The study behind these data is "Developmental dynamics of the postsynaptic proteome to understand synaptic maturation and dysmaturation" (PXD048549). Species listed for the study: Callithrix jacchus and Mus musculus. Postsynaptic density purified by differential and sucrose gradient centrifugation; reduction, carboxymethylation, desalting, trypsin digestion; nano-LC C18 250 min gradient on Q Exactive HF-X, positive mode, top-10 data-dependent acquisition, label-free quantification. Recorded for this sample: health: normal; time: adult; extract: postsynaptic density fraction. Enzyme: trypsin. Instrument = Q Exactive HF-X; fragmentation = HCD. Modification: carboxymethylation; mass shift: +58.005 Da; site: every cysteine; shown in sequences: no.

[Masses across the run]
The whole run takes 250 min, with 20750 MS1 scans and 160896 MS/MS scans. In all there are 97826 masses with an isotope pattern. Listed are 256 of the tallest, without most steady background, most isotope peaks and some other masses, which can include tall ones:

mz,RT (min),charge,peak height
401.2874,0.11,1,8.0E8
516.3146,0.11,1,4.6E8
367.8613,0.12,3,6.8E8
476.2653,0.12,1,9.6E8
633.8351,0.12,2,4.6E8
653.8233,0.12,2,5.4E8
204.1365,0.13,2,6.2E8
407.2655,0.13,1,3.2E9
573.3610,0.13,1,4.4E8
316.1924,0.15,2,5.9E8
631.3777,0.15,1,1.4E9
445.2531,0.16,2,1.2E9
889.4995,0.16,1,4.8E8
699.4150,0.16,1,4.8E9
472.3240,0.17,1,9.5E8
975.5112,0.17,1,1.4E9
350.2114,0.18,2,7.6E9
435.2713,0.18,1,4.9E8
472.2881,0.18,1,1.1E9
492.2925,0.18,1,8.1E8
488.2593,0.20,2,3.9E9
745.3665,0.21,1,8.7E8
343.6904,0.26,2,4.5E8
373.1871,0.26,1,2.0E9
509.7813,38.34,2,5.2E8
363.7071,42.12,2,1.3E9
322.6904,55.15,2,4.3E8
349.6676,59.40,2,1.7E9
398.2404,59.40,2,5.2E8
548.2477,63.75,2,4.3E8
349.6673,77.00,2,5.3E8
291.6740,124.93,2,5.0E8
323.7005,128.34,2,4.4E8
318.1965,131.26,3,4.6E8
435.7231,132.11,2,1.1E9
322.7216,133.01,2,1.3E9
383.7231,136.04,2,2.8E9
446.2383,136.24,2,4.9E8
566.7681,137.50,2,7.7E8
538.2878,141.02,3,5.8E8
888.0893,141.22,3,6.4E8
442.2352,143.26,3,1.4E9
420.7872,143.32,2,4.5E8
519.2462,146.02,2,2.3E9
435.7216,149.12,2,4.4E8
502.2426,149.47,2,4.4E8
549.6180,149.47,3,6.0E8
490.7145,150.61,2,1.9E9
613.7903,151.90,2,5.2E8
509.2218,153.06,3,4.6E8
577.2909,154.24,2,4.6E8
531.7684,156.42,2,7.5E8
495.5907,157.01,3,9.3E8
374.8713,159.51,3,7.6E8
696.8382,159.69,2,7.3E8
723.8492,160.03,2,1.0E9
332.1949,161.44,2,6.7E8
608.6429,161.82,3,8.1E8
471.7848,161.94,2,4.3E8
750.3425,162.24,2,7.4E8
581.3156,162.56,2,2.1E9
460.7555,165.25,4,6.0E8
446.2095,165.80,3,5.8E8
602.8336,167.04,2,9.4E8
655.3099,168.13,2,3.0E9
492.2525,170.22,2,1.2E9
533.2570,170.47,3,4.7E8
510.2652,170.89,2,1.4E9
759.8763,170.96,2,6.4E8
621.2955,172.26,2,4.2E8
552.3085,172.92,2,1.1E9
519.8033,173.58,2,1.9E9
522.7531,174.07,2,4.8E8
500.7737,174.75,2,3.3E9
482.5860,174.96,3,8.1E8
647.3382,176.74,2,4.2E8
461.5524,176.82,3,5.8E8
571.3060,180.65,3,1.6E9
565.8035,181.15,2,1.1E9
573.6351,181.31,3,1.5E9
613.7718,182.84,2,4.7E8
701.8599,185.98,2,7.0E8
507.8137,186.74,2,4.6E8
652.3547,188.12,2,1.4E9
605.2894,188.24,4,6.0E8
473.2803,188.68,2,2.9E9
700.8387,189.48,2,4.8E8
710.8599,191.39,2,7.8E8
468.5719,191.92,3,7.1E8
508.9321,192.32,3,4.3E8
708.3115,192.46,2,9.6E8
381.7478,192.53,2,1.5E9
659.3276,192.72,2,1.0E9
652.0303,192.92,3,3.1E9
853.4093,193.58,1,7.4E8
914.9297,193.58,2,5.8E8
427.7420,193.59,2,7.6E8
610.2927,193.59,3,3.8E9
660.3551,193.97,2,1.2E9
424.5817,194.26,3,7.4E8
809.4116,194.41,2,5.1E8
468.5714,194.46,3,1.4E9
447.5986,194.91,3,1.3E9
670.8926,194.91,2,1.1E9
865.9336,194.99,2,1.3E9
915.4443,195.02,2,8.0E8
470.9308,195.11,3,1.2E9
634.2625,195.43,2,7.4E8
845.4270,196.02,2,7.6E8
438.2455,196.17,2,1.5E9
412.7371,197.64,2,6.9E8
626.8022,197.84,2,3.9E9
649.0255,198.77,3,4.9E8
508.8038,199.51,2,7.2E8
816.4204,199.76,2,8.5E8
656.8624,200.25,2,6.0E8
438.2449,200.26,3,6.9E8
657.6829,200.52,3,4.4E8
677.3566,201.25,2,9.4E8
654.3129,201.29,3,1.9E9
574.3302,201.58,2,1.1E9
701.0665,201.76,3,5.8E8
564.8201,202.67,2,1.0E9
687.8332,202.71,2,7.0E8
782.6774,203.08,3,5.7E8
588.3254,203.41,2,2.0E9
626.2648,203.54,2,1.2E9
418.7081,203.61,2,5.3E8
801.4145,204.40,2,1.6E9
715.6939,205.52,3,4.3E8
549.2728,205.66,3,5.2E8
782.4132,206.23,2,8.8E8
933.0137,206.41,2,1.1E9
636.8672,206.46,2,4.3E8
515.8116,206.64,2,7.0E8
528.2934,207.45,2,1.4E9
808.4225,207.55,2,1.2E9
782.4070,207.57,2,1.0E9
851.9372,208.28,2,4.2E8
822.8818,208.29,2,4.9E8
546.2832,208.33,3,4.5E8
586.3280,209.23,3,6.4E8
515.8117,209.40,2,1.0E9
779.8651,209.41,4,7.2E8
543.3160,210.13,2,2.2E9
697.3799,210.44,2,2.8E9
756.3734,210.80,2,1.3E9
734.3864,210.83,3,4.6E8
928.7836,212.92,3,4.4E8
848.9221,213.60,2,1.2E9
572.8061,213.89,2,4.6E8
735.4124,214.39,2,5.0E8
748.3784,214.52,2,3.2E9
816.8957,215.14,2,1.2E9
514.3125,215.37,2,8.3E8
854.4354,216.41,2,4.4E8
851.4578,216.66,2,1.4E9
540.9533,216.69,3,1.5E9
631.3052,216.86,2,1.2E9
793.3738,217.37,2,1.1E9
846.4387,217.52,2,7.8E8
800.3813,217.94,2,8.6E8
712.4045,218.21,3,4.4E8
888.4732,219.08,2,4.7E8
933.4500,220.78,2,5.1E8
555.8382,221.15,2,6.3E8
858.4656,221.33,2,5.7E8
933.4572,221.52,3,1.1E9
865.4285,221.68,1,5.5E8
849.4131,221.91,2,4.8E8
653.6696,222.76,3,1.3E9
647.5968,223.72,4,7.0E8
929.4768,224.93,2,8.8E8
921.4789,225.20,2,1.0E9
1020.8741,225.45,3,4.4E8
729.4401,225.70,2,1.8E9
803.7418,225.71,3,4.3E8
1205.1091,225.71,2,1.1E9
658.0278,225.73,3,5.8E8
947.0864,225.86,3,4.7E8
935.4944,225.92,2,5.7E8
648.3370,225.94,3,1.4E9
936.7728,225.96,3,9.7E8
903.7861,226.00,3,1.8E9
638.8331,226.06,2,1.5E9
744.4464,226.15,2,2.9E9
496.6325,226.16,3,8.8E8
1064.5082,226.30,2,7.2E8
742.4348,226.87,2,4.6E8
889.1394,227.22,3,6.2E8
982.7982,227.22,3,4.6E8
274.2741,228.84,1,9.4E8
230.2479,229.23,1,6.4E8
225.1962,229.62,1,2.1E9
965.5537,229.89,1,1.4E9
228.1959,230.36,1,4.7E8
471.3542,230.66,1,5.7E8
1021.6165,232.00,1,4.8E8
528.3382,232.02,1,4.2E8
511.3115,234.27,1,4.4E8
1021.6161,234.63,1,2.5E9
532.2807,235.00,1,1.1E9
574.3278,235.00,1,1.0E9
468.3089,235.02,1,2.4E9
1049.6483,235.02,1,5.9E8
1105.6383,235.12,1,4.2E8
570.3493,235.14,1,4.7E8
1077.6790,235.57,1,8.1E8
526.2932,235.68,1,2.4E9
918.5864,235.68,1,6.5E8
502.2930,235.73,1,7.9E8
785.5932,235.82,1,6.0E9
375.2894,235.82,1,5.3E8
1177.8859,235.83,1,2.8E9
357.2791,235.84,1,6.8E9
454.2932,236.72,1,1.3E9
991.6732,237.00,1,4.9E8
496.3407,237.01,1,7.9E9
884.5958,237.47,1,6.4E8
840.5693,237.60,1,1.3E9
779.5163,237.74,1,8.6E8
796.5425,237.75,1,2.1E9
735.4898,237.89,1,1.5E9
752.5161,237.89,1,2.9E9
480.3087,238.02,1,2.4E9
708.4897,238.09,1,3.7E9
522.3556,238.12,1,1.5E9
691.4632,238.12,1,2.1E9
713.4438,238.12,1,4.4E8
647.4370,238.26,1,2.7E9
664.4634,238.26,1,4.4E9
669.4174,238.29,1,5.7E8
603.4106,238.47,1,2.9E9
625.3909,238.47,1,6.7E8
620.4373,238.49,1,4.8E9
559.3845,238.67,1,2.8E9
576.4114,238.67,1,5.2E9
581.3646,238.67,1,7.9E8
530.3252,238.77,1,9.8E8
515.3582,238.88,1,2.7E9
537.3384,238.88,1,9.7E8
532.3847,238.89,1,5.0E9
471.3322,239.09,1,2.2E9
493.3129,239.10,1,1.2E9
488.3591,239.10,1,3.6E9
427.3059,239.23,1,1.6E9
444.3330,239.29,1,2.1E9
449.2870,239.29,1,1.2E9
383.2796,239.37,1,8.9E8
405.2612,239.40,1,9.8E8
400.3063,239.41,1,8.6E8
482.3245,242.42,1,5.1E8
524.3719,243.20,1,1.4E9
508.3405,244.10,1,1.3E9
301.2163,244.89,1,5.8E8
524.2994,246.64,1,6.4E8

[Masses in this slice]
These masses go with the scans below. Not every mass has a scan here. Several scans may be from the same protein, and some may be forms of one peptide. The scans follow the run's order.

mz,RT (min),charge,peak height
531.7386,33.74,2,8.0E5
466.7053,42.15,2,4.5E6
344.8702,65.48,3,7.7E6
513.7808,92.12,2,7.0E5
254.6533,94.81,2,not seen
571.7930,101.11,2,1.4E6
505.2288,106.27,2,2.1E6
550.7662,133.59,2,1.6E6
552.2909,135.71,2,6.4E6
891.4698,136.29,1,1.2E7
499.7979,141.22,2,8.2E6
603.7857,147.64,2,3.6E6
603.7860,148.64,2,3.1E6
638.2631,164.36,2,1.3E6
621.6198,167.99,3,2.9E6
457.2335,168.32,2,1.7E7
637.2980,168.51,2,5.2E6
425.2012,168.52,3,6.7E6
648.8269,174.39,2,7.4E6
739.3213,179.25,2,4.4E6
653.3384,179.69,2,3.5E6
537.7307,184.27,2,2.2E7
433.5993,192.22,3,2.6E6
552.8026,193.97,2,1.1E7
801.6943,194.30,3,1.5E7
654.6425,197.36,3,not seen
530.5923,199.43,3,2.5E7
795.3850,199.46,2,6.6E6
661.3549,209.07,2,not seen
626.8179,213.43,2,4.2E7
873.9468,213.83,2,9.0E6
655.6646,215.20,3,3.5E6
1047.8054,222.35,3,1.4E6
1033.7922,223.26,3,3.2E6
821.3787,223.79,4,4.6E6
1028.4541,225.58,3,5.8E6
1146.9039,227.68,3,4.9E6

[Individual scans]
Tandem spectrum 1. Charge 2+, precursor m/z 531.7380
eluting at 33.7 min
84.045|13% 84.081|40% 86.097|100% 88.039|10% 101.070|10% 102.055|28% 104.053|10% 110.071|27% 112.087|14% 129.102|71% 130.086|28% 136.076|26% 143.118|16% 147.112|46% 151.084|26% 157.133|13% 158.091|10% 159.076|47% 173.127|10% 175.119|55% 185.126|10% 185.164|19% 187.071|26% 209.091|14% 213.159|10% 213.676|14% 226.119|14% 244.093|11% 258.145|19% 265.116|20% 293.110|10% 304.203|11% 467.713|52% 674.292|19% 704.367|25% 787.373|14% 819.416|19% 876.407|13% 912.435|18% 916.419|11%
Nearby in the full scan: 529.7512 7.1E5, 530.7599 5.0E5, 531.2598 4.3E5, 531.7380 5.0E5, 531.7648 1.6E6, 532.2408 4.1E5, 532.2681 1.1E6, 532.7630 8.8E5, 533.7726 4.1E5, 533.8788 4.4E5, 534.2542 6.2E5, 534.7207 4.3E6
Labelled peaks: y1 175.119, y8 876.407, b2 187.071, b3 244.093, y1-NH3 158.091, a1 88.039, a2 159.076, imm E-H2O 84.045, imm L/I 86.097, imm E 102.055, imm R-NH3 112.087
Potential peptides:
  DAGDSEELAR (confidence 0.90)
Protein: Chromosome 1 open reading frame 198 (C1orf198, F6YTF5)

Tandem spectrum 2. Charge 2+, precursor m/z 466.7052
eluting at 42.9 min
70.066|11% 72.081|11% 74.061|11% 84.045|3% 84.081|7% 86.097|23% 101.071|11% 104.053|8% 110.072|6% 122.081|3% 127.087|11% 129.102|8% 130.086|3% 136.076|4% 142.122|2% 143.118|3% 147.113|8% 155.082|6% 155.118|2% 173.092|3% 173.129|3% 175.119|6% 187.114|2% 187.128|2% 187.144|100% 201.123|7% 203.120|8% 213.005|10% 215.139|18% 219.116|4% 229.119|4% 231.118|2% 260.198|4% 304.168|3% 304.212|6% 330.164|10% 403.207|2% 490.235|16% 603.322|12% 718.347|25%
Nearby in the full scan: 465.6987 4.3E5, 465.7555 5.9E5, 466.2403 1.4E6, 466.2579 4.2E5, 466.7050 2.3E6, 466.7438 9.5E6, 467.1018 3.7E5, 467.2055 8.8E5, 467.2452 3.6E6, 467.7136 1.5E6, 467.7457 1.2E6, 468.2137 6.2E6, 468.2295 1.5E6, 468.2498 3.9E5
Labelled peaks: none
Potential peptides: not identified
Several fragments fit a peptide of similar m/z: TLDISNNR (2+, m/z 466.74): y1 175.119, b2 215.139, b3 330.164, y3 403.207, y4 490.235, y5 603.322, y6 718.347

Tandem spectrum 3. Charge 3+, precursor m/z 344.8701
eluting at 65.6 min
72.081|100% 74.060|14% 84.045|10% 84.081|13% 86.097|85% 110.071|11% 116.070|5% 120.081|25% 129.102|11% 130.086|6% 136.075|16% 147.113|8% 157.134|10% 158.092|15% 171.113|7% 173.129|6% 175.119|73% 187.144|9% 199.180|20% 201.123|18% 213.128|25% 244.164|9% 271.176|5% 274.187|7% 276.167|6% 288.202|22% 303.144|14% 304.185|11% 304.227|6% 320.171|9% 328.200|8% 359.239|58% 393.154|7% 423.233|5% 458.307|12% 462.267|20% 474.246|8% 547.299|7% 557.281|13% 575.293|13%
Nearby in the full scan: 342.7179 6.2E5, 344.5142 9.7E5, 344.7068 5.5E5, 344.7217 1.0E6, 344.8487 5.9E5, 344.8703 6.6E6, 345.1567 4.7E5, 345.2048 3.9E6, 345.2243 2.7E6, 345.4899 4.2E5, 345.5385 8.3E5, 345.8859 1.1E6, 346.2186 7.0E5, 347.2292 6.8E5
Labelled peaks: y1 175.119, y2 288.202, y3 359.239, y4 458.307, b2 320.171, b4 474.246, b5 575.293, y1-NH3 158.092, y2-NH3 271.176, b2-NH3 303.144, b5-H2O 557.281, a5 547.299, internal-VA 171.113, internal-TV-CO 173.129, internal-TV 201.123, imm V 72.081, imm T 74.060, imm L/I 86.097, imm Y 136.075
Potential peptides:
  YRPGTVALR (confidence 0.95)
Protein: Histone H3.3 (H3-3a, P84244, Mus musculus) (or a close relative)

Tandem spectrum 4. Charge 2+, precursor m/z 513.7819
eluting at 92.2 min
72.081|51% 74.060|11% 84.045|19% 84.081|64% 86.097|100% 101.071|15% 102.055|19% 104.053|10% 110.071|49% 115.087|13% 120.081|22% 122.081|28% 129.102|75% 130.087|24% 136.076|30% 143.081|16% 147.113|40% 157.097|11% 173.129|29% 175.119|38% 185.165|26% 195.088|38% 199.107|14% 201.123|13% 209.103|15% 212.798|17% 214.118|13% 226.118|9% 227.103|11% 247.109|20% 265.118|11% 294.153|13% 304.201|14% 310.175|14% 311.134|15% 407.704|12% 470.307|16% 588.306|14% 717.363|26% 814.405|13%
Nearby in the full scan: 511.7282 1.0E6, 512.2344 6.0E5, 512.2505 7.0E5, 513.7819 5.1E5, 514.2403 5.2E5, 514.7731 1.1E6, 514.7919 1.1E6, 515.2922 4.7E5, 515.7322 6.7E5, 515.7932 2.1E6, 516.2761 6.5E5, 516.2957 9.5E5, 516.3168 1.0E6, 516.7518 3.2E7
Labelled peaks: none
Potential peptides: no reliable match

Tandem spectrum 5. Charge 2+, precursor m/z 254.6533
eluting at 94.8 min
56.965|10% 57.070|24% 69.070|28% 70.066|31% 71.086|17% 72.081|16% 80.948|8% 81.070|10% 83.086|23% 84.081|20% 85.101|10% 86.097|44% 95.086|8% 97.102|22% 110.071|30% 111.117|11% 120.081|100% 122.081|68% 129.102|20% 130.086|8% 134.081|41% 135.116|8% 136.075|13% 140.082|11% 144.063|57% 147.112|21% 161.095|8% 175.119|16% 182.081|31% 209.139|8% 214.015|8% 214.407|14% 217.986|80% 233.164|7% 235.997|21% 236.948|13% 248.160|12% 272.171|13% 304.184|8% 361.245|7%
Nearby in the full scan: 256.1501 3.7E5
Labelled peaks: none
Potential peptides: no confident match

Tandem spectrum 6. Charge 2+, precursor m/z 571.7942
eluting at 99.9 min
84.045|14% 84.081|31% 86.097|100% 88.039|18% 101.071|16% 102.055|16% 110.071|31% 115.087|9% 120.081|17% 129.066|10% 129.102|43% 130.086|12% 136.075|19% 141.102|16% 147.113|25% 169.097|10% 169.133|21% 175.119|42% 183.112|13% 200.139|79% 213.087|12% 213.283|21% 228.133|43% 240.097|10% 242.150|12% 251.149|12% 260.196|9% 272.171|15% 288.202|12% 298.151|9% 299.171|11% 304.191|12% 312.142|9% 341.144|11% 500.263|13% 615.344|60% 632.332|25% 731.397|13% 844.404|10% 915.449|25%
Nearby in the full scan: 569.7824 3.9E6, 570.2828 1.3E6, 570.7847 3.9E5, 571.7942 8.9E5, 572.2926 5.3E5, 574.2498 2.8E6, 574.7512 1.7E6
Labelled peaks: y1 175.119, y6 632.332, y7 731.397, b2 169.097, a2 141.102, internal-QVA 299.171, internal-PDQ 341.144, imm E-H2O 84.045, imm L/I 86.097, imm D 88.039, imm Q 101.071, imm E 102.055
Potential peptides:
  APDQVAEIGSR (confidence 0.75)
Protein: Mitochondrial import inner membrane translocase subunit TIM50 (TIMM50, F7ITE1), if the peptide is right

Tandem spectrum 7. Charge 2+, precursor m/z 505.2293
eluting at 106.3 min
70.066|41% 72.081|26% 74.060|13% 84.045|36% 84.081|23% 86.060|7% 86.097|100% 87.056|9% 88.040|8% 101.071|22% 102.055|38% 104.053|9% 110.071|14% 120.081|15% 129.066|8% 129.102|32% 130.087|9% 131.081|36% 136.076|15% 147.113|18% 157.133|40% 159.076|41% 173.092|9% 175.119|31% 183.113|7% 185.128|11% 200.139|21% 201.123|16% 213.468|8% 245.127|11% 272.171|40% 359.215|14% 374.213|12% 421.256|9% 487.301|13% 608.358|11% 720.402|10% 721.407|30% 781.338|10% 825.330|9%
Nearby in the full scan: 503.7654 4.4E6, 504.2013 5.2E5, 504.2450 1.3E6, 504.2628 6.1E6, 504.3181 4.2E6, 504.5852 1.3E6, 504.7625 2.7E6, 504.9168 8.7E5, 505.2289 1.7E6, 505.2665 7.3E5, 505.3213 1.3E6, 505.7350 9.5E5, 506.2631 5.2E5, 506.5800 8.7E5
Labelled peaks: y1 147.113, y7 825.330, b2 185.128, y1-H2O 129.102, y1-NH3 130.087, a2 157.133, imm K-NH3 84.081, imm L/I 86.097, imm D 88.040
Potential peptides:
  ALDLDSSCK (confidence 0.90)
Protein: Stress-induced-phosphoprotein 1 (Stip1, Q60864, Mus musculus)

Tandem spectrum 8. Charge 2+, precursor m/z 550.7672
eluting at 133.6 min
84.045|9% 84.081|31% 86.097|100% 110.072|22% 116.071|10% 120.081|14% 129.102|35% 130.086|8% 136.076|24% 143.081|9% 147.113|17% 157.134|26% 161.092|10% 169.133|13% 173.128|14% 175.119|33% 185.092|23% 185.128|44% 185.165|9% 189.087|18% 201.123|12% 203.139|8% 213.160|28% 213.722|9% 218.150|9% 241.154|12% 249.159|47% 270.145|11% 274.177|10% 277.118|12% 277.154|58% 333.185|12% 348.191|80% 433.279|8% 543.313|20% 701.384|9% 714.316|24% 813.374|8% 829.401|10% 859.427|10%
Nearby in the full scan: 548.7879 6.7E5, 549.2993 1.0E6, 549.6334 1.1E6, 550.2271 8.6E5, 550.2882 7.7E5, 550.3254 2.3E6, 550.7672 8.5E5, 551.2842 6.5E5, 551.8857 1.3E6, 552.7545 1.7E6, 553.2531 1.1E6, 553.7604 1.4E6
Labelled peaks: y1 147.113, y2 218.150, y5 543.313, y9 829.401, b2 185.092, y1-H2O 129.102, y1-NH3 130.086, y2-NH3 201.123, imm K-NH3 84.081, imm L/I 86.097
Potential peptides:
  [Acetyl]-AASGGGDPLDAK (confidence 0.90)
Protein: Cytochrome c oxidase assembly factor 3 (COA3, U3AZG6)

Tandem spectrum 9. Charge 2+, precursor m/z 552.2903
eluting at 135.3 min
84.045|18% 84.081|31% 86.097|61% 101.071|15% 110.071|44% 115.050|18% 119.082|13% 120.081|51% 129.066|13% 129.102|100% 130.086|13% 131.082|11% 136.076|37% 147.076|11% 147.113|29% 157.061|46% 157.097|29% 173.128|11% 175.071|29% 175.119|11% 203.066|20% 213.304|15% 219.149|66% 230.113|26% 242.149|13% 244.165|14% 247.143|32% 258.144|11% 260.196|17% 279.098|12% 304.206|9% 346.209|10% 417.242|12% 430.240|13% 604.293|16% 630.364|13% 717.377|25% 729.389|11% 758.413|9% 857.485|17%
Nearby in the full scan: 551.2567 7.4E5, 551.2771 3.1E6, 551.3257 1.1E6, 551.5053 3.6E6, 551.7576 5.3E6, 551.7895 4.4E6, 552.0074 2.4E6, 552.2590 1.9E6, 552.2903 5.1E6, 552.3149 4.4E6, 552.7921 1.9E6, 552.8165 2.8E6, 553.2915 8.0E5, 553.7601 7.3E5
Labelled peaks: y1 147.113, y2 260.196, y5 604.293, y6 717.377, b2 157.097, b3 258.144, y1-NH3 130.086, a2 129.102, imm Q-NH3 84.045, imm K-NH3 84.081, imm L/I 86.097, imm Q 101.071
Potential peptides:
  GVTQIDNDLK selected as M+1 (confidence 0.85)
Protein: V-type proton ATPase subunit C 1 (Atp6v1c1, Q9Z1G3, Mus musculus)
Probable second peptide in the scan: FVVQNVAAQK (2+, m/z 552.32): b2 247.143, b3 346.209, y4 417.242, y7 758.413, y8 857.485

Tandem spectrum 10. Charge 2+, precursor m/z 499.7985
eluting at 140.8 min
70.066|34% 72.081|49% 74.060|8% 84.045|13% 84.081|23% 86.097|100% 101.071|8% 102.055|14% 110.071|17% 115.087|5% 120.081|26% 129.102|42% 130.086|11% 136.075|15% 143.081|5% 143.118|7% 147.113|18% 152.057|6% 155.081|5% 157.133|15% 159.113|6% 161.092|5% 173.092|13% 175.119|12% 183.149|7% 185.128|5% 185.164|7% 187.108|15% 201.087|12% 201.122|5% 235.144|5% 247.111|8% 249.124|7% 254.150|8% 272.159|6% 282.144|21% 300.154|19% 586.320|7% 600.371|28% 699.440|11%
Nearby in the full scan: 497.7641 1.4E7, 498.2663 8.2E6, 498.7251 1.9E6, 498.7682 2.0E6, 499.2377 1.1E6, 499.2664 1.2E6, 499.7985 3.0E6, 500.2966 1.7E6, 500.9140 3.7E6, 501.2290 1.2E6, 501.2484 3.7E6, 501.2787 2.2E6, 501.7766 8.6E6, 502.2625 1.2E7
Labelled peaks: y1 147.113, y5 600.371, y6 699.440, b2 201.087, b3 300.154, y1-H2O 129.102, y1-NH3 130.086, b3-H2O 282.144, a2 173.092, a3 272.159, internal-SV-CO 159.113, internal-SV 187.108, imm P 70.066, imm V 72.081, imm K-NH3 84.081, imm L/I 86.097
Potential peptides:
  [Acetyl]-ASVVPLKDK (confidence 0.99)
Protein: ATP synthase F(0) complex subunit f, mitochondrial (ATP5MF, A0A2R8MGU1)

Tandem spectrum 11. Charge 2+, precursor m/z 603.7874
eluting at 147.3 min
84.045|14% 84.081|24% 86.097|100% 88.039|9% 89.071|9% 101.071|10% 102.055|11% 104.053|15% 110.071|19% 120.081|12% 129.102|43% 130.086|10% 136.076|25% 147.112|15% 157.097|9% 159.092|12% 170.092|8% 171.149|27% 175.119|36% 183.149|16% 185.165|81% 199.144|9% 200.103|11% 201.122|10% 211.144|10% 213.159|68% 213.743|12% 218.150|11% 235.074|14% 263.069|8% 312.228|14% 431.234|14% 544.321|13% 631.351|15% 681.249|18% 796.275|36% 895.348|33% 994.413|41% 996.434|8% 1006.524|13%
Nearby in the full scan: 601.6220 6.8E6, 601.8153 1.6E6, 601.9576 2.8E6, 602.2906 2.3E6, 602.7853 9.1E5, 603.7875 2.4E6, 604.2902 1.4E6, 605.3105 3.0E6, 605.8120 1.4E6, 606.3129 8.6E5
Labelled peaks: y1 175.119, y5 681.249, y6 796.275, y7 895.348, y8 994.413, b2 213.159, b3 312.228, a2 185.165, internal-VV-CO 171.149, internal-VV 199.144, imm E-H2O 84.045, imm L/I 86.097, imm D 88.039, imm E 102.055
Potential peptides:
  LVVVDCESER (confidence 0.99)
Protein: Glutamate receptor (GRIA1, F7AZ76)

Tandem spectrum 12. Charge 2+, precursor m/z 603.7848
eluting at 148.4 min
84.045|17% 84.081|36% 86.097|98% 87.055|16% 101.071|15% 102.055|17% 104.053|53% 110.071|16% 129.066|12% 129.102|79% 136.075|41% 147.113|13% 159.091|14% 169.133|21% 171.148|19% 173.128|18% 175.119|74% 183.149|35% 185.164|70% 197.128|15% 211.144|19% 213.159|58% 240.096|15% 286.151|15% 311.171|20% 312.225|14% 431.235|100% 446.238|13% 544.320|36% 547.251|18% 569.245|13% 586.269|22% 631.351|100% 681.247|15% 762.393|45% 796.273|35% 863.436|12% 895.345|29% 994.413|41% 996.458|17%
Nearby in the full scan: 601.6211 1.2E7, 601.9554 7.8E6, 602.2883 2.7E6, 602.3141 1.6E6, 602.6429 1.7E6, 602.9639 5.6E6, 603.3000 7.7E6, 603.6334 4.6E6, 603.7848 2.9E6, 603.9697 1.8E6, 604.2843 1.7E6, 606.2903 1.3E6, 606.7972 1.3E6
The same precursor as scan 11. Shared peaks include that scan's b2, b3, y1, y5, y6, y7 and y8.
Labelled peaks: y1 175.119, y5 681.247, y6 796.273, y7 895.345, y8 994.413, y9++ 547.251, b2 213.159, b3 312.225, y2-H2O 286.151, a2 185.164, imm E-H2O 84.045, imm L/I 86.097, imm E 102.055
Potential peptides:
  LVVVDCESER (confidence 0.99)
Protein: Glutamate receptor (GRIA1, F7AZ76)

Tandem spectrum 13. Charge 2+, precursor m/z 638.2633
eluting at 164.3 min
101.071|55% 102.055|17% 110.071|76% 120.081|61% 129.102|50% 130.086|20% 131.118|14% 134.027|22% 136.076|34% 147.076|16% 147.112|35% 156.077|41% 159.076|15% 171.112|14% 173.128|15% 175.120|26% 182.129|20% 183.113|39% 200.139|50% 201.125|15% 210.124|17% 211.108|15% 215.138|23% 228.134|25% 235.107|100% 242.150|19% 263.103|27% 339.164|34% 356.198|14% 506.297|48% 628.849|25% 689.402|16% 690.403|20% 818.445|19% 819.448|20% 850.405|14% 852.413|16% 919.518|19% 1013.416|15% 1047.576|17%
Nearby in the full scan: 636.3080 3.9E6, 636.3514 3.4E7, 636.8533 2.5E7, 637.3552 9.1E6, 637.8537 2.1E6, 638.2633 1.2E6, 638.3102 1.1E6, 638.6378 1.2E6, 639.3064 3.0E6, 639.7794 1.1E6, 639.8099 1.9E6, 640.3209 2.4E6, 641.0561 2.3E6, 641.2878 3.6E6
Labelled peaks: y1 147.112, y4 506.297, y8 852.413, y9 1013.416, b2 263.103, y1-H2O 129.102, y1-NH3 130.086, a2 235.107, imm F 120.081, imm Y 136.076
Potential peptides:
  DFCGSSDPYVK (confidence 0.90)
Protein: Synaptotagmin-6 (Syt6, Q9R0N8, Mus musculus)

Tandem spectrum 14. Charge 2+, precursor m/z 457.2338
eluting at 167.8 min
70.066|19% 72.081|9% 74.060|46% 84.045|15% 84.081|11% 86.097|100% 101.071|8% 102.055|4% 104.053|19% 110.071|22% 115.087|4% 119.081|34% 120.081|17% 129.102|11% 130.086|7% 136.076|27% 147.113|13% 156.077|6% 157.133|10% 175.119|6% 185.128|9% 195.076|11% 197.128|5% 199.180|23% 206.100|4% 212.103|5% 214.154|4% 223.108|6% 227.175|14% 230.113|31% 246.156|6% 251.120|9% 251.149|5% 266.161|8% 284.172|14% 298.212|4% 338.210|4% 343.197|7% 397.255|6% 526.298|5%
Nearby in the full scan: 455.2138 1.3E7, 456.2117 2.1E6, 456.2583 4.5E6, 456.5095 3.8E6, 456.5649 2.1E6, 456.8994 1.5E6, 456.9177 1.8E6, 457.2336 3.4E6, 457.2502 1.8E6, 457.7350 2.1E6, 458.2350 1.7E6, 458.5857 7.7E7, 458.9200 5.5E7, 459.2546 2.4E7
Labelled peaks: none
Potential peptides: unknown

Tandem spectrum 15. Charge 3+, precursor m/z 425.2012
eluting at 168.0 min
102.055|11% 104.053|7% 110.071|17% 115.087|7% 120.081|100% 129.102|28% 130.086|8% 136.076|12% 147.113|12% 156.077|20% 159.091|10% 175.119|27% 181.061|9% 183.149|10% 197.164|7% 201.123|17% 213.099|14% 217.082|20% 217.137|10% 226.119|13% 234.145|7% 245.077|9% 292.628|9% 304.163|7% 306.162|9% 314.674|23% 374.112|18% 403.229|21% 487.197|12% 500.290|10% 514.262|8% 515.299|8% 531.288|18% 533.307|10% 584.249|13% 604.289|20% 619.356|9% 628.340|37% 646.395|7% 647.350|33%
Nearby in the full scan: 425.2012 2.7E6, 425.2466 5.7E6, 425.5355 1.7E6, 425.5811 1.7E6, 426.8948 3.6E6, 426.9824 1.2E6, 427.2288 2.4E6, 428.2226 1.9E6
Labelled peaks: y1 156.077, y2 213.099, y3 374.112, y4 487.197, y5 584.249, y5++ 292.628, imm E 102.055, imm H 110.071, imm F 120.081
Potential peptides:
  AKVDEFPLCGH (confidence 0.99)
Protein: Large ribosomal subunit protein uL16 (Rpl10, Q6ZWV3, Mus musculus) (or a close relative)

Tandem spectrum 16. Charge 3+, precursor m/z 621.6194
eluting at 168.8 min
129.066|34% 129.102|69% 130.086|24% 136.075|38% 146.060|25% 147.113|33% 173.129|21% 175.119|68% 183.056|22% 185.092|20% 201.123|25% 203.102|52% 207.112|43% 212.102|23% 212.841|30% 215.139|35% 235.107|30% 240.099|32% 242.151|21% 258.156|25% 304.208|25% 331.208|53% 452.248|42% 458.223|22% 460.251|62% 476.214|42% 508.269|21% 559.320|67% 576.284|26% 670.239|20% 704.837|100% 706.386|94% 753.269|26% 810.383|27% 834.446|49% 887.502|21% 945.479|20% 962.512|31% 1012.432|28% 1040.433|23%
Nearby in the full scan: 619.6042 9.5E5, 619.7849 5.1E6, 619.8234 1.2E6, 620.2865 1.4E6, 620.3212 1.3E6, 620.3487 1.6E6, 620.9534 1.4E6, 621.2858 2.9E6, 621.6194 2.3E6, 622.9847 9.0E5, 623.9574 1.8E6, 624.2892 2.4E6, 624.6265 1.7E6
Labelled peaks: none
Potential peptides: no confident match

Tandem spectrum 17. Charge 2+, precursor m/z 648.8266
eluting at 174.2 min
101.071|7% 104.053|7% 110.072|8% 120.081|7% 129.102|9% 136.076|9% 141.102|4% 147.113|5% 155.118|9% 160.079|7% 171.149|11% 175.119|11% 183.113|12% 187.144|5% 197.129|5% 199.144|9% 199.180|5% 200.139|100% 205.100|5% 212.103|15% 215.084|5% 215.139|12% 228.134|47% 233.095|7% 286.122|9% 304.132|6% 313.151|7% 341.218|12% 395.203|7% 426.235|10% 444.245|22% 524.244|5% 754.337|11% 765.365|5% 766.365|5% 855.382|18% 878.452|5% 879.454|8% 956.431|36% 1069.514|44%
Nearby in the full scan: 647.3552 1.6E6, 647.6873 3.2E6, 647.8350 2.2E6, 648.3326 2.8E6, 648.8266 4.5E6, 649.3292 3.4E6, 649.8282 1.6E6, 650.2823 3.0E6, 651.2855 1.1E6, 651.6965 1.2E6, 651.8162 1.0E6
Labelled peaks: y1 175.119, y3 395.203, y4 524.244, y6 754.337, y7 855.382, y8 956.431, y9 1069.514, b2 228.134, b3 341.218, a2 200.139, internal-LT-CO 187.144, internal-LT-H2O 197.129, internal-LT 215.139, imm Y 136.076
Potential peptides:
  NILTTTEEGYR (confidence 0.99)
Protein: Glutamate receptor (GRIA1, F7AZ76)

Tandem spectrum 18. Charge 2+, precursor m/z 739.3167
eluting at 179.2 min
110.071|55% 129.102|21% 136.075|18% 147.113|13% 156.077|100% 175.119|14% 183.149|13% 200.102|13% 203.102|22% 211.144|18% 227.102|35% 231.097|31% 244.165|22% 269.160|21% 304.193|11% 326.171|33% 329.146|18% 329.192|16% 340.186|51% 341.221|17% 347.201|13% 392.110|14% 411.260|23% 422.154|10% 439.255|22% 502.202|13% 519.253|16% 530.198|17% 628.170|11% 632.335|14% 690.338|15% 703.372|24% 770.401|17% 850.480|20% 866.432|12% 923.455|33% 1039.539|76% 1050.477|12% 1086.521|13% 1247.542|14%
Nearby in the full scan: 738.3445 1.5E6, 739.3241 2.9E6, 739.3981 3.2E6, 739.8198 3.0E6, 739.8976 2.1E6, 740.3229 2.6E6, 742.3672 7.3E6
Labelled peaks: y1 175.119, y3 347.201, y5 519.253, y6 632.335, y7 703.372, y8 866.432, y9 923.455, y10 1086.521, y11 1247.542, b2 231.097, b3 392.110, y3-H2O 329.192, a2 203.102, imm Y 136.075
Potential peptides:
  TECYGYALGDATR (confidence 0.99)
Protein: Serine/threonine-protein phosphatase 5 (Ppp5c, Q60676, Mus musculus)
Probable second peptide in the scan: LPEVPTAPATDAAPK (2+, m/z 739.40): y1 147.113, b2 211.144, y2 244.165, b3 340.186, b4 439.255, y8 770.401, y11 1039.539

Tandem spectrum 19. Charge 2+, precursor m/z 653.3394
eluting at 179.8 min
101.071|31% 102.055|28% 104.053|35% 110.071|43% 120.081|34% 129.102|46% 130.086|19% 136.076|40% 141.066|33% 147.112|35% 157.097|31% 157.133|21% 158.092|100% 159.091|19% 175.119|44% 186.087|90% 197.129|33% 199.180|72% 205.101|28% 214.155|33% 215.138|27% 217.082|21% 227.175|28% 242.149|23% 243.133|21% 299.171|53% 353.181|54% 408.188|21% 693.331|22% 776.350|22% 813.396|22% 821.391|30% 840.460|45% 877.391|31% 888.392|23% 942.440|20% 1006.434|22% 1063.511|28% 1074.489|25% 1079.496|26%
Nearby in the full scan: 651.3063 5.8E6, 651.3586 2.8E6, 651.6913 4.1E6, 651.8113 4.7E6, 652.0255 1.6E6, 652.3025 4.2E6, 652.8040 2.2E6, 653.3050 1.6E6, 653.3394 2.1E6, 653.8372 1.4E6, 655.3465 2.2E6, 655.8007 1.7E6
Labelled peaks: y1 147.112, y9 1079.496, b2 227.175, y1-H2O 129.102, y1-NH3 130.086, b7-H2O 813.396, a2 199.180, imm Q 101.071
Potential peptides:
  ILNCDTITQVK (confidence 0.60)
Protein: Plexin-A4 (Plxna4, Q80UG2, Mus musculus), if the peptide is right

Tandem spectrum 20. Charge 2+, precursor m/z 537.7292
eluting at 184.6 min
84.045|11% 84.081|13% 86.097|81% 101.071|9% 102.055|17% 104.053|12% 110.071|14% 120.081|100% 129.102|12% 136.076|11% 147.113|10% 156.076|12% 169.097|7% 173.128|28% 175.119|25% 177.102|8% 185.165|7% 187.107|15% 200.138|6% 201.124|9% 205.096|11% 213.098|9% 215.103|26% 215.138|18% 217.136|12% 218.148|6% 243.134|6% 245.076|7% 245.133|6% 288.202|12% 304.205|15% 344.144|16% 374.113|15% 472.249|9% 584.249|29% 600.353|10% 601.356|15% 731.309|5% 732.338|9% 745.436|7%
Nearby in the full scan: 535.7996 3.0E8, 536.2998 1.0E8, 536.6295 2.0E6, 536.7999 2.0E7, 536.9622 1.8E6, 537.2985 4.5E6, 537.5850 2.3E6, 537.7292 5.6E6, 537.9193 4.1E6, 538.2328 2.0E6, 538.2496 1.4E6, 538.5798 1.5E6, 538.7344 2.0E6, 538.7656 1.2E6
Compared with scan 15, the neutral mass is about 199.14 Da lighter. The peaks in common include that scan's y1, y2, y3 and y5.
Labelled peaks: y1 156.076, y2 213.098, y3 374.113, y5 584.249, y6 731.309, b2 215.103, b3 344.144, a2 187.107, internal-DE 245.076, imm E-H2O 84.045, imm L/I 86.097, imm E 102.055, imm H 110.071, imm F 120.081
Potential peptides:
  VDEFPLCGH (confidence 0.99)
Protein: Large ribosomal subunit protein uL16 (Rpl10, Q6ZWV3, Mus musculus) (or a close relative)

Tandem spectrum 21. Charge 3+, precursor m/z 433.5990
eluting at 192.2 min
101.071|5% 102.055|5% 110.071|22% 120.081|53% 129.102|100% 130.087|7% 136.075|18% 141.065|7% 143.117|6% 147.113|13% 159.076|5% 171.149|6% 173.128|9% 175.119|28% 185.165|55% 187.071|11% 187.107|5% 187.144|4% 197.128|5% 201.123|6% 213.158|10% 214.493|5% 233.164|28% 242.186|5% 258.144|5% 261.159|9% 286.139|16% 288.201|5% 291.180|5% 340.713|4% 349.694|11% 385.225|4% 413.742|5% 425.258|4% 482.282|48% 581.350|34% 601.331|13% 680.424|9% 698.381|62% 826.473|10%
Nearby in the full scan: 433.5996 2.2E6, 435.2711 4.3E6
Labelled peaks: y1 175.119, y5 601.331, y6 698.381, y6++ 349.694, y7 826.473, y7++ 413.742, b2 213.158, a2 185.165, imm E 102.055, imm F 120.081
Potential peptides:
  VIFIKPPSIER (confidence 0.99)
Protein: MAGUK p55 subfamily member 7 (MPP7, A0A8I3WFA5)

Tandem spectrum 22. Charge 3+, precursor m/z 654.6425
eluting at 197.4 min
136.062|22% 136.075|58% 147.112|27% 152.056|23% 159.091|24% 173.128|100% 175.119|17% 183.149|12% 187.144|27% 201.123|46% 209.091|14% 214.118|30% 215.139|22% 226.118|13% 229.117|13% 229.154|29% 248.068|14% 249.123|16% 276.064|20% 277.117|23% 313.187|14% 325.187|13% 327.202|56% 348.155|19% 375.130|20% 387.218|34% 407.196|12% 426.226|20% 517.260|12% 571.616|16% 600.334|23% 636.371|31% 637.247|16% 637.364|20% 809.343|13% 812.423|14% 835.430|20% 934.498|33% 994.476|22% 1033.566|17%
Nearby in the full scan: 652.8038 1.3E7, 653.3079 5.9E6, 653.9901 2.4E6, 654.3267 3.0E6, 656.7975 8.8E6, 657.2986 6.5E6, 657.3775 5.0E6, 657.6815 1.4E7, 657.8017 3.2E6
Labelled peaks: none
Potential peptides: no peptide assigned

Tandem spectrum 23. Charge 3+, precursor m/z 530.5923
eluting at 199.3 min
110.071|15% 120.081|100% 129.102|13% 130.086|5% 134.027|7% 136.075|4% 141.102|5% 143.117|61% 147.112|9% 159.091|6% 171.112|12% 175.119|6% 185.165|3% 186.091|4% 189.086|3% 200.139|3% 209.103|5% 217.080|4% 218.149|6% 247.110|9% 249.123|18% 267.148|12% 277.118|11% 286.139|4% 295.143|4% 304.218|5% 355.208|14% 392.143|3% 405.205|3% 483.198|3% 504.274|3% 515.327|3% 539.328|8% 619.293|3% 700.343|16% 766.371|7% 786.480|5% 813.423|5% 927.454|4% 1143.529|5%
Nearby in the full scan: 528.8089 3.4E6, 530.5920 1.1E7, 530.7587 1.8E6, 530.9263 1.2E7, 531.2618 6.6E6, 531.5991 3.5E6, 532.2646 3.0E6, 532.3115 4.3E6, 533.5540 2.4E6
Labelled peaks: y1 147.112, y2 218.149, y3 355.208, y5 539.328, y6 700.343, y7 813.423, b2 171.112, y1-H2O 129.102, y1-NH3 130.086, y2-H2O 200.139, a2 143.117, internal-DT-CO 189.086, internal-HA 209.103, internal-DT 217.080, internal-FE-CO 249.123, internal-FE 277.118, internal-FED 392.143, internal-CAIH 483.198, imm H 110.071, imm F 120.081
Potential peptides:
  GLFEDTNLCAIHAK (confidence 0.99)
Protein: Histone H3.3 (H3-3a, P84244, Mus musculus) (or a close relative)

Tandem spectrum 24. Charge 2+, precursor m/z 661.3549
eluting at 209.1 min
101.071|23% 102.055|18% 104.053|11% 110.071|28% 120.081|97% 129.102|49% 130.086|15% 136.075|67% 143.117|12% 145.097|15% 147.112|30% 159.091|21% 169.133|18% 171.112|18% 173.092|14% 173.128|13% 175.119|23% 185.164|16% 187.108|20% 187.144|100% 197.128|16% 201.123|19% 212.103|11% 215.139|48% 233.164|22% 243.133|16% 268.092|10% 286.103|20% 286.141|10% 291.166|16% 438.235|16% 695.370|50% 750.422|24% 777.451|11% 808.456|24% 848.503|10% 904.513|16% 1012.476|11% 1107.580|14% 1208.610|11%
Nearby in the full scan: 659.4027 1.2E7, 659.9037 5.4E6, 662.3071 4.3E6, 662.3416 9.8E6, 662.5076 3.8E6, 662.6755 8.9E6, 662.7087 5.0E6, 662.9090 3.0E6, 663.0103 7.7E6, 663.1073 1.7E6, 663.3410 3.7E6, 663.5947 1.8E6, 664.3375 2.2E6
Labelled peaks: y1 147.112, y6 750.422, y9 1107.580, b2 215.139, y1-H2O 129.102, y1-NH3 130.086, b2-H2O 197.128, a2 187.144, imm E 102.055, imm M 104.053, imm Y 136.075
Potential peptides:
  TILEDPYVMLK (confidence 0.60)
Protein: Glutamate receptor (GRIA1, F7AZ76), if the peptide is right

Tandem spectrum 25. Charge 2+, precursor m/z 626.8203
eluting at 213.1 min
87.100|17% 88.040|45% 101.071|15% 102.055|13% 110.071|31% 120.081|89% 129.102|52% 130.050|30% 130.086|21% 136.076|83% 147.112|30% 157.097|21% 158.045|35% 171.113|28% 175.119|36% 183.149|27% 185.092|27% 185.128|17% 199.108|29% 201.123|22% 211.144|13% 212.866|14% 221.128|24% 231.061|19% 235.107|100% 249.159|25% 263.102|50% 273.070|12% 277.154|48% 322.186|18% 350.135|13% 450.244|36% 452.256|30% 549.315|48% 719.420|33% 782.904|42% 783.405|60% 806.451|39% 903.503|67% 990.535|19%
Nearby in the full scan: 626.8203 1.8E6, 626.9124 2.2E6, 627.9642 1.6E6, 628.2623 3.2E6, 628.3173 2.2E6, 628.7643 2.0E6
Labelled peaks: y1 175.119, y2 322.186, y4 450.244, y5 549.315, y7 719.420, y8 806.451, y9 903.503, y9++ 452.256, y10 990.535, b2 263.102, b3 350.135, a1 88.040, a2 235.107, internal-VG-CO 129.102, internal-VG 157.097, internal-GI 171.113, internal-SP 185.092, imm F 120.081
Potential peptides:
  DFSPSGIVGAFR (confidence 0.99)
Protein: ATP synthase F(0) complex subunit f, mitochondrial (ATP5MF, A0A2R8MGU1)

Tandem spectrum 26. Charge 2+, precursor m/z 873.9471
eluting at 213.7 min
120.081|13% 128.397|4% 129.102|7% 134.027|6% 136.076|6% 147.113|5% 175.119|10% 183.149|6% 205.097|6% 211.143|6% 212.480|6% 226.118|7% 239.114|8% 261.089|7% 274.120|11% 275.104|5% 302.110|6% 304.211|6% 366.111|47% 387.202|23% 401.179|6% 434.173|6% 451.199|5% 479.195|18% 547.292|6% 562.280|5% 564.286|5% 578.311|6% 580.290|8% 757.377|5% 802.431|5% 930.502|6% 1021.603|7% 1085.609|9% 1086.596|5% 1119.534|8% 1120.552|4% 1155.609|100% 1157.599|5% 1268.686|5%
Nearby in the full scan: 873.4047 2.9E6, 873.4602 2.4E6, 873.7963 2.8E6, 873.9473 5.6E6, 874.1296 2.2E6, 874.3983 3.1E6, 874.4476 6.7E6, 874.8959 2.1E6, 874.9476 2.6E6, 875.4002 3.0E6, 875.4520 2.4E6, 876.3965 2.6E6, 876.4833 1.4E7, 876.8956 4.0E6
Labelled peaks: y1 175.119, y7 802.431, y8 930.502, y10 1155.609, y10++ 578.311, y11 1268.686, b2 205.097, b3 366.111, b4 479.195, a4 451.199, internal-IP-CO 183.149, internal-IP 211.143, internal-PQ 226.118, internal-CL 275.104, imm F 120.081
Potential peptides:
  GFCLIPQQSINEAIR (confidence 0.99)
Protein: Glutamate receptor (GRIA1, F7AZ76)

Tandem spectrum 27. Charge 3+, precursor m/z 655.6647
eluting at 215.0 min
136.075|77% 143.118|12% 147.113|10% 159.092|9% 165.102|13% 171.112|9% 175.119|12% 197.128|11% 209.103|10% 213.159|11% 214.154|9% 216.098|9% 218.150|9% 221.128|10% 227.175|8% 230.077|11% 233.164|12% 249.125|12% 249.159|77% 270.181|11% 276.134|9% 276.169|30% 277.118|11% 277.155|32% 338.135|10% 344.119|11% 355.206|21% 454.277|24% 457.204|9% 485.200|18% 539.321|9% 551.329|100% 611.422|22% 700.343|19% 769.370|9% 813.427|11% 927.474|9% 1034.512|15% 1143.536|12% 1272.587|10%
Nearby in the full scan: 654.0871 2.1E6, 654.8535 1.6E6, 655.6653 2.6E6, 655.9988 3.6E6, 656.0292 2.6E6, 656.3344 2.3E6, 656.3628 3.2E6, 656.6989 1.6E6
Against scan 23, the neutral mass is about 375.22 Da heavier. Shared peaks include that scan's y1, y2, y3, y6 and y7.
Labelled peaks: y1 147.113, y2 218.150, y3 355.206, y6 700.343, y7 813.427, y8 927.474, y10 1143.536, y11 1272.587, b2 277.155, a2 249.159, internal-GL-CO 143.118, internal-GL 171.112, internal-HA 209.103, internal-LV 213.159, internal-TN 216.098, internal-FE-CO 249.125, internal-LVG 270.181, internal-FE 277.118, imm Y 136.075
Potential peptides:
  YLVGLFEDTNLCAIHAK (confidence 0.99)
Protein: Histone H3.3 (H3-3a, P84244, Mus musculus) (or a close relative)

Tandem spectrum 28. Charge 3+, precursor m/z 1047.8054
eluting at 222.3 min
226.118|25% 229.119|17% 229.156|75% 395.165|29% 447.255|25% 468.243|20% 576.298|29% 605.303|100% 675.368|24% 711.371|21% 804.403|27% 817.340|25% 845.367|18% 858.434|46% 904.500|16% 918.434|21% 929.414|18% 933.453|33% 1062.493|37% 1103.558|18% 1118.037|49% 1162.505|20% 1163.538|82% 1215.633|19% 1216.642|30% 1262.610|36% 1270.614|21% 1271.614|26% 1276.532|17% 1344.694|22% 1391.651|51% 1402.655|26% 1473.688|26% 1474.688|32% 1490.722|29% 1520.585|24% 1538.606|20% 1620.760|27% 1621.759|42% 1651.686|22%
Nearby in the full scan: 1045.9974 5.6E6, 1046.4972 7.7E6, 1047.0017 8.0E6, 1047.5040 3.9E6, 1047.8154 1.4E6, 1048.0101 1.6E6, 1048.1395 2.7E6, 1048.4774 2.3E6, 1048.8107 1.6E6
Labelled peaks: y4 447.255, y5 576.298, y6 675.368, y7 804.403, y8 933.453, y9 1062.493, y10 1163.538, y11 1262.610, y12 1391.651, y13 1490.722, b4 395.165, b6 605.303, b9 918.434, b11 1162.505, b12 1276.532, b14 1538.606, b15 1651.686, y2-NH3 229.156, y13-NH3 1473.688, b14-H2O 1520.585, b15-H2O++ 817.340, internal-VE 229.119, y13-NH3 M+1 1474.688
Potential peptides:
  HGAEPLPSEDENCTLVEVTEEEVENSVK (confidence 0.99)
Protein: Calcium/calmodulin-dependent protein kinase kinase 2 (Camkk2, Q8C078, Mus musculus)

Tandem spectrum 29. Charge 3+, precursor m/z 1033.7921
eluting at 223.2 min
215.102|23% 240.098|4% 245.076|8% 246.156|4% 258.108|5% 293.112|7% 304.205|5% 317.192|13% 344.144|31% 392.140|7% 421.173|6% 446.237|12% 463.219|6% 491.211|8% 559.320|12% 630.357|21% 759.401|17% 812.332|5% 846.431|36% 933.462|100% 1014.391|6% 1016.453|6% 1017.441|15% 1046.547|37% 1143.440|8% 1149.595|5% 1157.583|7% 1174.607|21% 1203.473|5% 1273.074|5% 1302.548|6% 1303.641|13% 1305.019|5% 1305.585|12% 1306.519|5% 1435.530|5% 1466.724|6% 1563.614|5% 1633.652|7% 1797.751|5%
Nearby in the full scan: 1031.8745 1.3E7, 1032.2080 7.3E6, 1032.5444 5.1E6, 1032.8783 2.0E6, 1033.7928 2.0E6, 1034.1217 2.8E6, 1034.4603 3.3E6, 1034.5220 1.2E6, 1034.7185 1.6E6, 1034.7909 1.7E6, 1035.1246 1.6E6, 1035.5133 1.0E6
Labelled peaks: y2 246.156, y3 317.192, y4 446.237, y5 559.320, y6 630.357, y7 759.401, y8 846.431, y9 933.462, y10 1046.547, y11 1174.607, y12 1303.641, y13 1466.724, b2 215.102, b3 344.144, b4 491.211, b10 1203.473, b11 1302.548, b14 1633.652, y11-NH3 1157.583, a4 463.219, internal-EQ-H2O 240.098, internal-DE 245.076, internal-EQ 258.108, internal-EY 293.112, internal-YEQ 421.173
Potential peptides:
  VDEFPLCGHM[Oxidation]VSDEYEQLSSEALEAAR (confidence 0.99)
Protein: Large ribosomal subunit protein uL16 (Rpl10, Q6ZWV3, Mus musculus) (or a close relative)

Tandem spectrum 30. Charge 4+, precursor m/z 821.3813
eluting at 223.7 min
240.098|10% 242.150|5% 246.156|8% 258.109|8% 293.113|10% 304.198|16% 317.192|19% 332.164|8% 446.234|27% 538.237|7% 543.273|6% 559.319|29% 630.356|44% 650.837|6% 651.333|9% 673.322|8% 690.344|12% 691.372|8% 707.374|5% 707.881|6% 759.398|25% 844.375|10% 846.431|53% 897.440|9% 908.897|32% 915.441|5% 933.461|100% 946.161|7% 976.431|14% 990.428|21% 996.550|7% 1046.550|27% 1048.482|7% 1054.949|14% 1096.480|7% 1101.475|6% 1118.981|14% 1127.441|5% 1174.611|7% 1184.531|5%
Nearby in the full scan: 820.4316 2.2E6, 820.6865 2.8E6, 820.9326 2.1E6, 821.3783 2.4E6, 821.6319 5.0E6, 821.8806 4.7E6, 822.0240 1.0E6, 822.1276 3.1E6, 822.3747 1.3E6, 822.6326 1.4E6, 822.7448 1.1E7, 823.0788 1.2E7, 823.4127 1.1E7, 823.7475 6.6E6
Compared with scan 29, this peptide measures about 183.14 Da heavier. Recurring here: scan 29's y4, y5, y6, y7, y8, y9, y10 and y11.
Labelled peaks: y2 246.156, y3 317.192, y4 446.234, y5 559.319, y6 630.356, y7 759.398, y8 846.431, y9 933.461, y10 1046.550, y11 1174.611, b5 543.273, b6 690.344, b15++ 844.375, b16++ 908.897, b17++ 990.428, b18++ 1054.949, b19++ 1118.981, b6-NH3 673.322, internal-EQ-H2O 240.098, internal-QL 242.150, internal-EQ 258.109, internal-EY 293.113
Potential peptides:
  AKVDEFPLCGHMVSDEYEQLSSEALEAAR (confidence 0.99)
Protein: Large ribosomal subunit protein uL16 (Rpl10, Q6ZWV3, Mus musculus) (or a close relative)

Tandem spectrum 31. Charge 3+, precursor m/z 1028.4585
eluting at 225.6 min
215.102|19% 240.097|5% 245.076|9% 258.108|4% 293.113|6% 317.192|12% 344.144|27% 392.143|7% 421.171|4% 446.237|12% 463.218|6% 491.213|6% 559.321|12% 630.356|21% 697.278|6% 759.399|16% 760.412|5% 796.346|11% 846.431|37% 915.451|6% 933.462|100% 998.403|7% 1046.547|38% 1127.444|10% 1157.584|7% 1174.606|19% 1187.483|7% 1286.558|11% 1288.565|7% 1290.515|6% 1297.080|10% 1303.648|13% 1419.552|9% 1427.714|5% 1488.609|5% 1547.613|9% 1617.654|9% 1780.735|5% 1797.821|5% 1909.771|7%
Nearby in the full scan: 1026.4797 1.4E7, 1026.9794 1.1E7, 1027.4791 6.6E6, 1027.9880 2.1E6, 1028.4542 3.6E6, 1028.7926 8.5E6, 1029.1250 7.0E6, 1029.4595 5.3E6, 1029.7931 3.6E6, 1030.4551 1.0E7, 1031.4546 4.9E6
Relative to scan 29, the neutral mass is about 16.00 Da lighter. Shared peaks include scan 29's y5, y6, y7, y8, y9, y10, y11 and y12. Shifted by that mass: that scan's b10 to 1187.483, b11 to 1286.558, b14 to 1617.654.
Labelled peaks: y3 317.192, y4 446.237, y5 559.321, y6 630.356, y7 759.399, y8 846.431, y9 933.462, y10 1046.547, y11 1174.606, y12 1303.648, y16 1797.821, y23++ 1297.080, b2 215.102, b3 344.144, b4 491.213, b10 1187.483, b11 1286.558, b13 1488.609, b14 1617.654, b16 1909.771, y9-H2O 915.451, y11-NH3 1157.584, y23-NH3++ 1288.565, a4 463.218, internal-EQ-H2O 240.097, internal-DE 245.076, internal-EQ 258.108, internal-EY 293.113, internal-DEF 392.143, internal-YEQ 421.171, internal-PLCGHM 697.278
Potential peptides:
  VDEFPLCGHMVSDEYEQLSSEALEAAR (confidence 0.99)
Protein: Large ribosomal subunit protein uL16 (Rpl10, Q6ZWV3, Mus musculus) (or a close relative)

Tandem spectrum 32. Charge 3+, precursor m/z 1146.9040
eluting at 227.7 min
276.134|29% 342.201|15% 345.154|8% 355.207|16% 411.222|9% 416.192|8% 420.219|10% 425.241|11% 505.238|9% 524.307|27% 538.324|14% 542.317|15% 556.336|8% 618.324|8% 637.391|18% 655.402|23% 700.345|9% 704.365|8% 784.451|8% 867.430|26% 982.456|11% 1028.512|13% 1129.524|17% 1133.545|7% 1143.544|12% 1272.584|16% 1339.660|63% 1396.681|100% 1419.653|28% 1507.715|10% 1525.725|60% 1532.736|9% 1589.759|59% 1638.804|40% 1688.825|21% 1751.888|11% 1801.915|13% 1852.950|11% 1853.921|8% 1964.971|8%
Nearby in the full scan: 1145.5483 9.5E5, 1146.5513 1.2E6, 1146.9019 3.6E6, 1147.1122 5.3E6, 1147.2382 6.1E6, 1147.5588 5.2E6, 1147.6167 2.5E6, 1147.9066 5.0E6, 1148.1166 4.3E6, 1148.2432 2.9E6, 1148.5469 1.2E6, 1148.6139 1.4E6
Relative to scan 27, the neutral mass is about 1473.72 Da heavier. The peaks in common include scan 27's y3, y6, y10 and y11.
Labelled peaks: y3 355.207, y6 700.345, y9 1028.512, y10 1143.544, y11 1272.584, y12 1419.653, y13 1532.736, y14 1589.759, y15 1688.825, y16 1801.915, y17 1964.971, b2 276.134, b5 505.238, b6 618.324, b3-H2O 345.154, b4-H2O 416.192
Potential peptides:
  FQSAAIGALQEASEAYLVGLFEDTNLCAIHAK (confidence 0.90)
Protein: Histone H3.3 (H3-3a, P84244, Mus musculus) (or a close relative)

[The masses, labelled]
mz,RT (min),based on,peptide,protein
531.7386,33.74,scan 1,DAGDSEELAR,C1orf198
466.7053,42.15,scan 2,unknown,-
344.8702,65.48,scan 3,YRPGTVALR,H3-3a (or a close relative)
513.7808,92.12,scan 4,unknown,-
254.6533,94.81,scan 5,unknown,-
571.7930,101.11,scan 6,APDQVAEIGSR (uncertain),"TIMM50, if the peptide is right"
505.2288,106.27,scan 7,ALDLDSSCK,Stip1
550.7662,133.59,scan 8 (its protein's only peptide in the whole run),[Acetyl]-AASGGGDPLDAK,COA3 (rests on one peptide)
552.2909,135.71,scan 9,GVTQIDNDLK selected as M+1,Atp6v1c1
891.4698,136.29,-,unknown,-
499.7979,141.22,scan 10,[Acetyl]-ASVVPLKDK,ATP5MF
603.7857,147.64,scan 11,LVVVDCESER,GRIA1
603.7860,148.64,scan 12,LVVVDCESER,GRIA1
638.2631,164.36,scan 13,DFCGSSDPYVK,Syt6
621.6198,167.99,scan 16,unknown,-
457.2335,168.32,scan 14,unknown,-
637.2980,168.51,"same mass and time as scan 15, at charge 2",AKVDEFPLCGH,Rpl10 (or a close relative)
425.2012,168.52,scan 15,AKVDEFPLCGH,Rpl10 (or a close relative)
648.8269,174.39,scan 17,NILTTTEEGYR,GRIA1
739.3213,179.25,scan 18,TECYGYALGDATR,Ppp5c
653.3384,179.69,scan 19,ILNCDTITQVK (uncertain),"Plxna4, if the peptide is right"
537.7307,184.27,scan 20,VDEFPLCGH,Rpl10 (or a close relative)
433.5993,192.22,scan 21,VIFIKPPSIER,MPP7
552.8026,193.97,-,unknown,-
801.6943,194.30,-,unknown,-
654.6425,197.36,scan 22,unknown,-
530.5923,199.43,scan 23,GLFEDTNLCAIHAK,H3-3a (or a close relative)
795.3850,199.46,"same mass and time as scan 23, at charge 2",GLFEDTNLCAIHAK,H3-3a (or a close relative)
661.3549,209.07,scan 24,TILEDPYVMLK (uncertain),"GRIA1, if the peptide is right"
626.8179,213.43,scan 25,DFSPSGIVGAFR,ATP5MF
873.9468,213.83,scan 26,GFCLIPQQSINEAIR,GRIA1
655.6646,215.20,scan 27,YLVGLFEDTNLCAIHAK,H3-3a (or a close relative)
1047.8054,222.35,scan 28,HGAEPLPSEDENCTLVEVTEEEVENSVK,Camkk2
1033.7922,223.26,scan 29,VDEFPLCGHM[Oxidation]VSDEYEQLSSEALEAAR,Rpl10 (or a close relative)
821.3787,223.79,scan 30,AKVDEFPLCGHMVSDEYEQLSSEALEAAR,Rpl10 (or a close relative)
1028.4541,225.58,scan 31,VDEFPLCGHMVSDEYEQLSSEALEAAR,Rpl10 (or a close relative)
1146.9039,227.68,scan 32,FQSAAIGALQEASEAYLVGLFEDTNLCAIHAK,H3-3a (or a close relative)

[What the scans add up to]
- Scans 3, 23, 27 and 32: 4 peptides of Histone H3.3 (H3-3a, P84244, Mus musculus). These scans cover residues 42-50 and 85-116 of its 136 residues. Each could also come from a close relative.
- Scans 10 and 25: 2 peptides of ATP synthase F(0) complex subunit f, mitochondrial (ATP5MF, A0A2R8MGU1). These scans cover residues 2-10 and 28-39 of its 88 residues.
- Scans 11, 12, 17 and 26: 3 peptides of Glutamate receptor (GRIA1, F7AZ76). These scans cover residues 185-195, 208-217 and 850-864 of its 915 residues. Scan 24 may belong here too.
- Scans 15, 20, 29, 30 and 31: 4 peptides of Large ribosomal subunit protein uL16 (Rpl10, Q6ZWV3, Mus musculus). These scans cover residues 41-69 of its 214 residues. Each could also come from a close relative.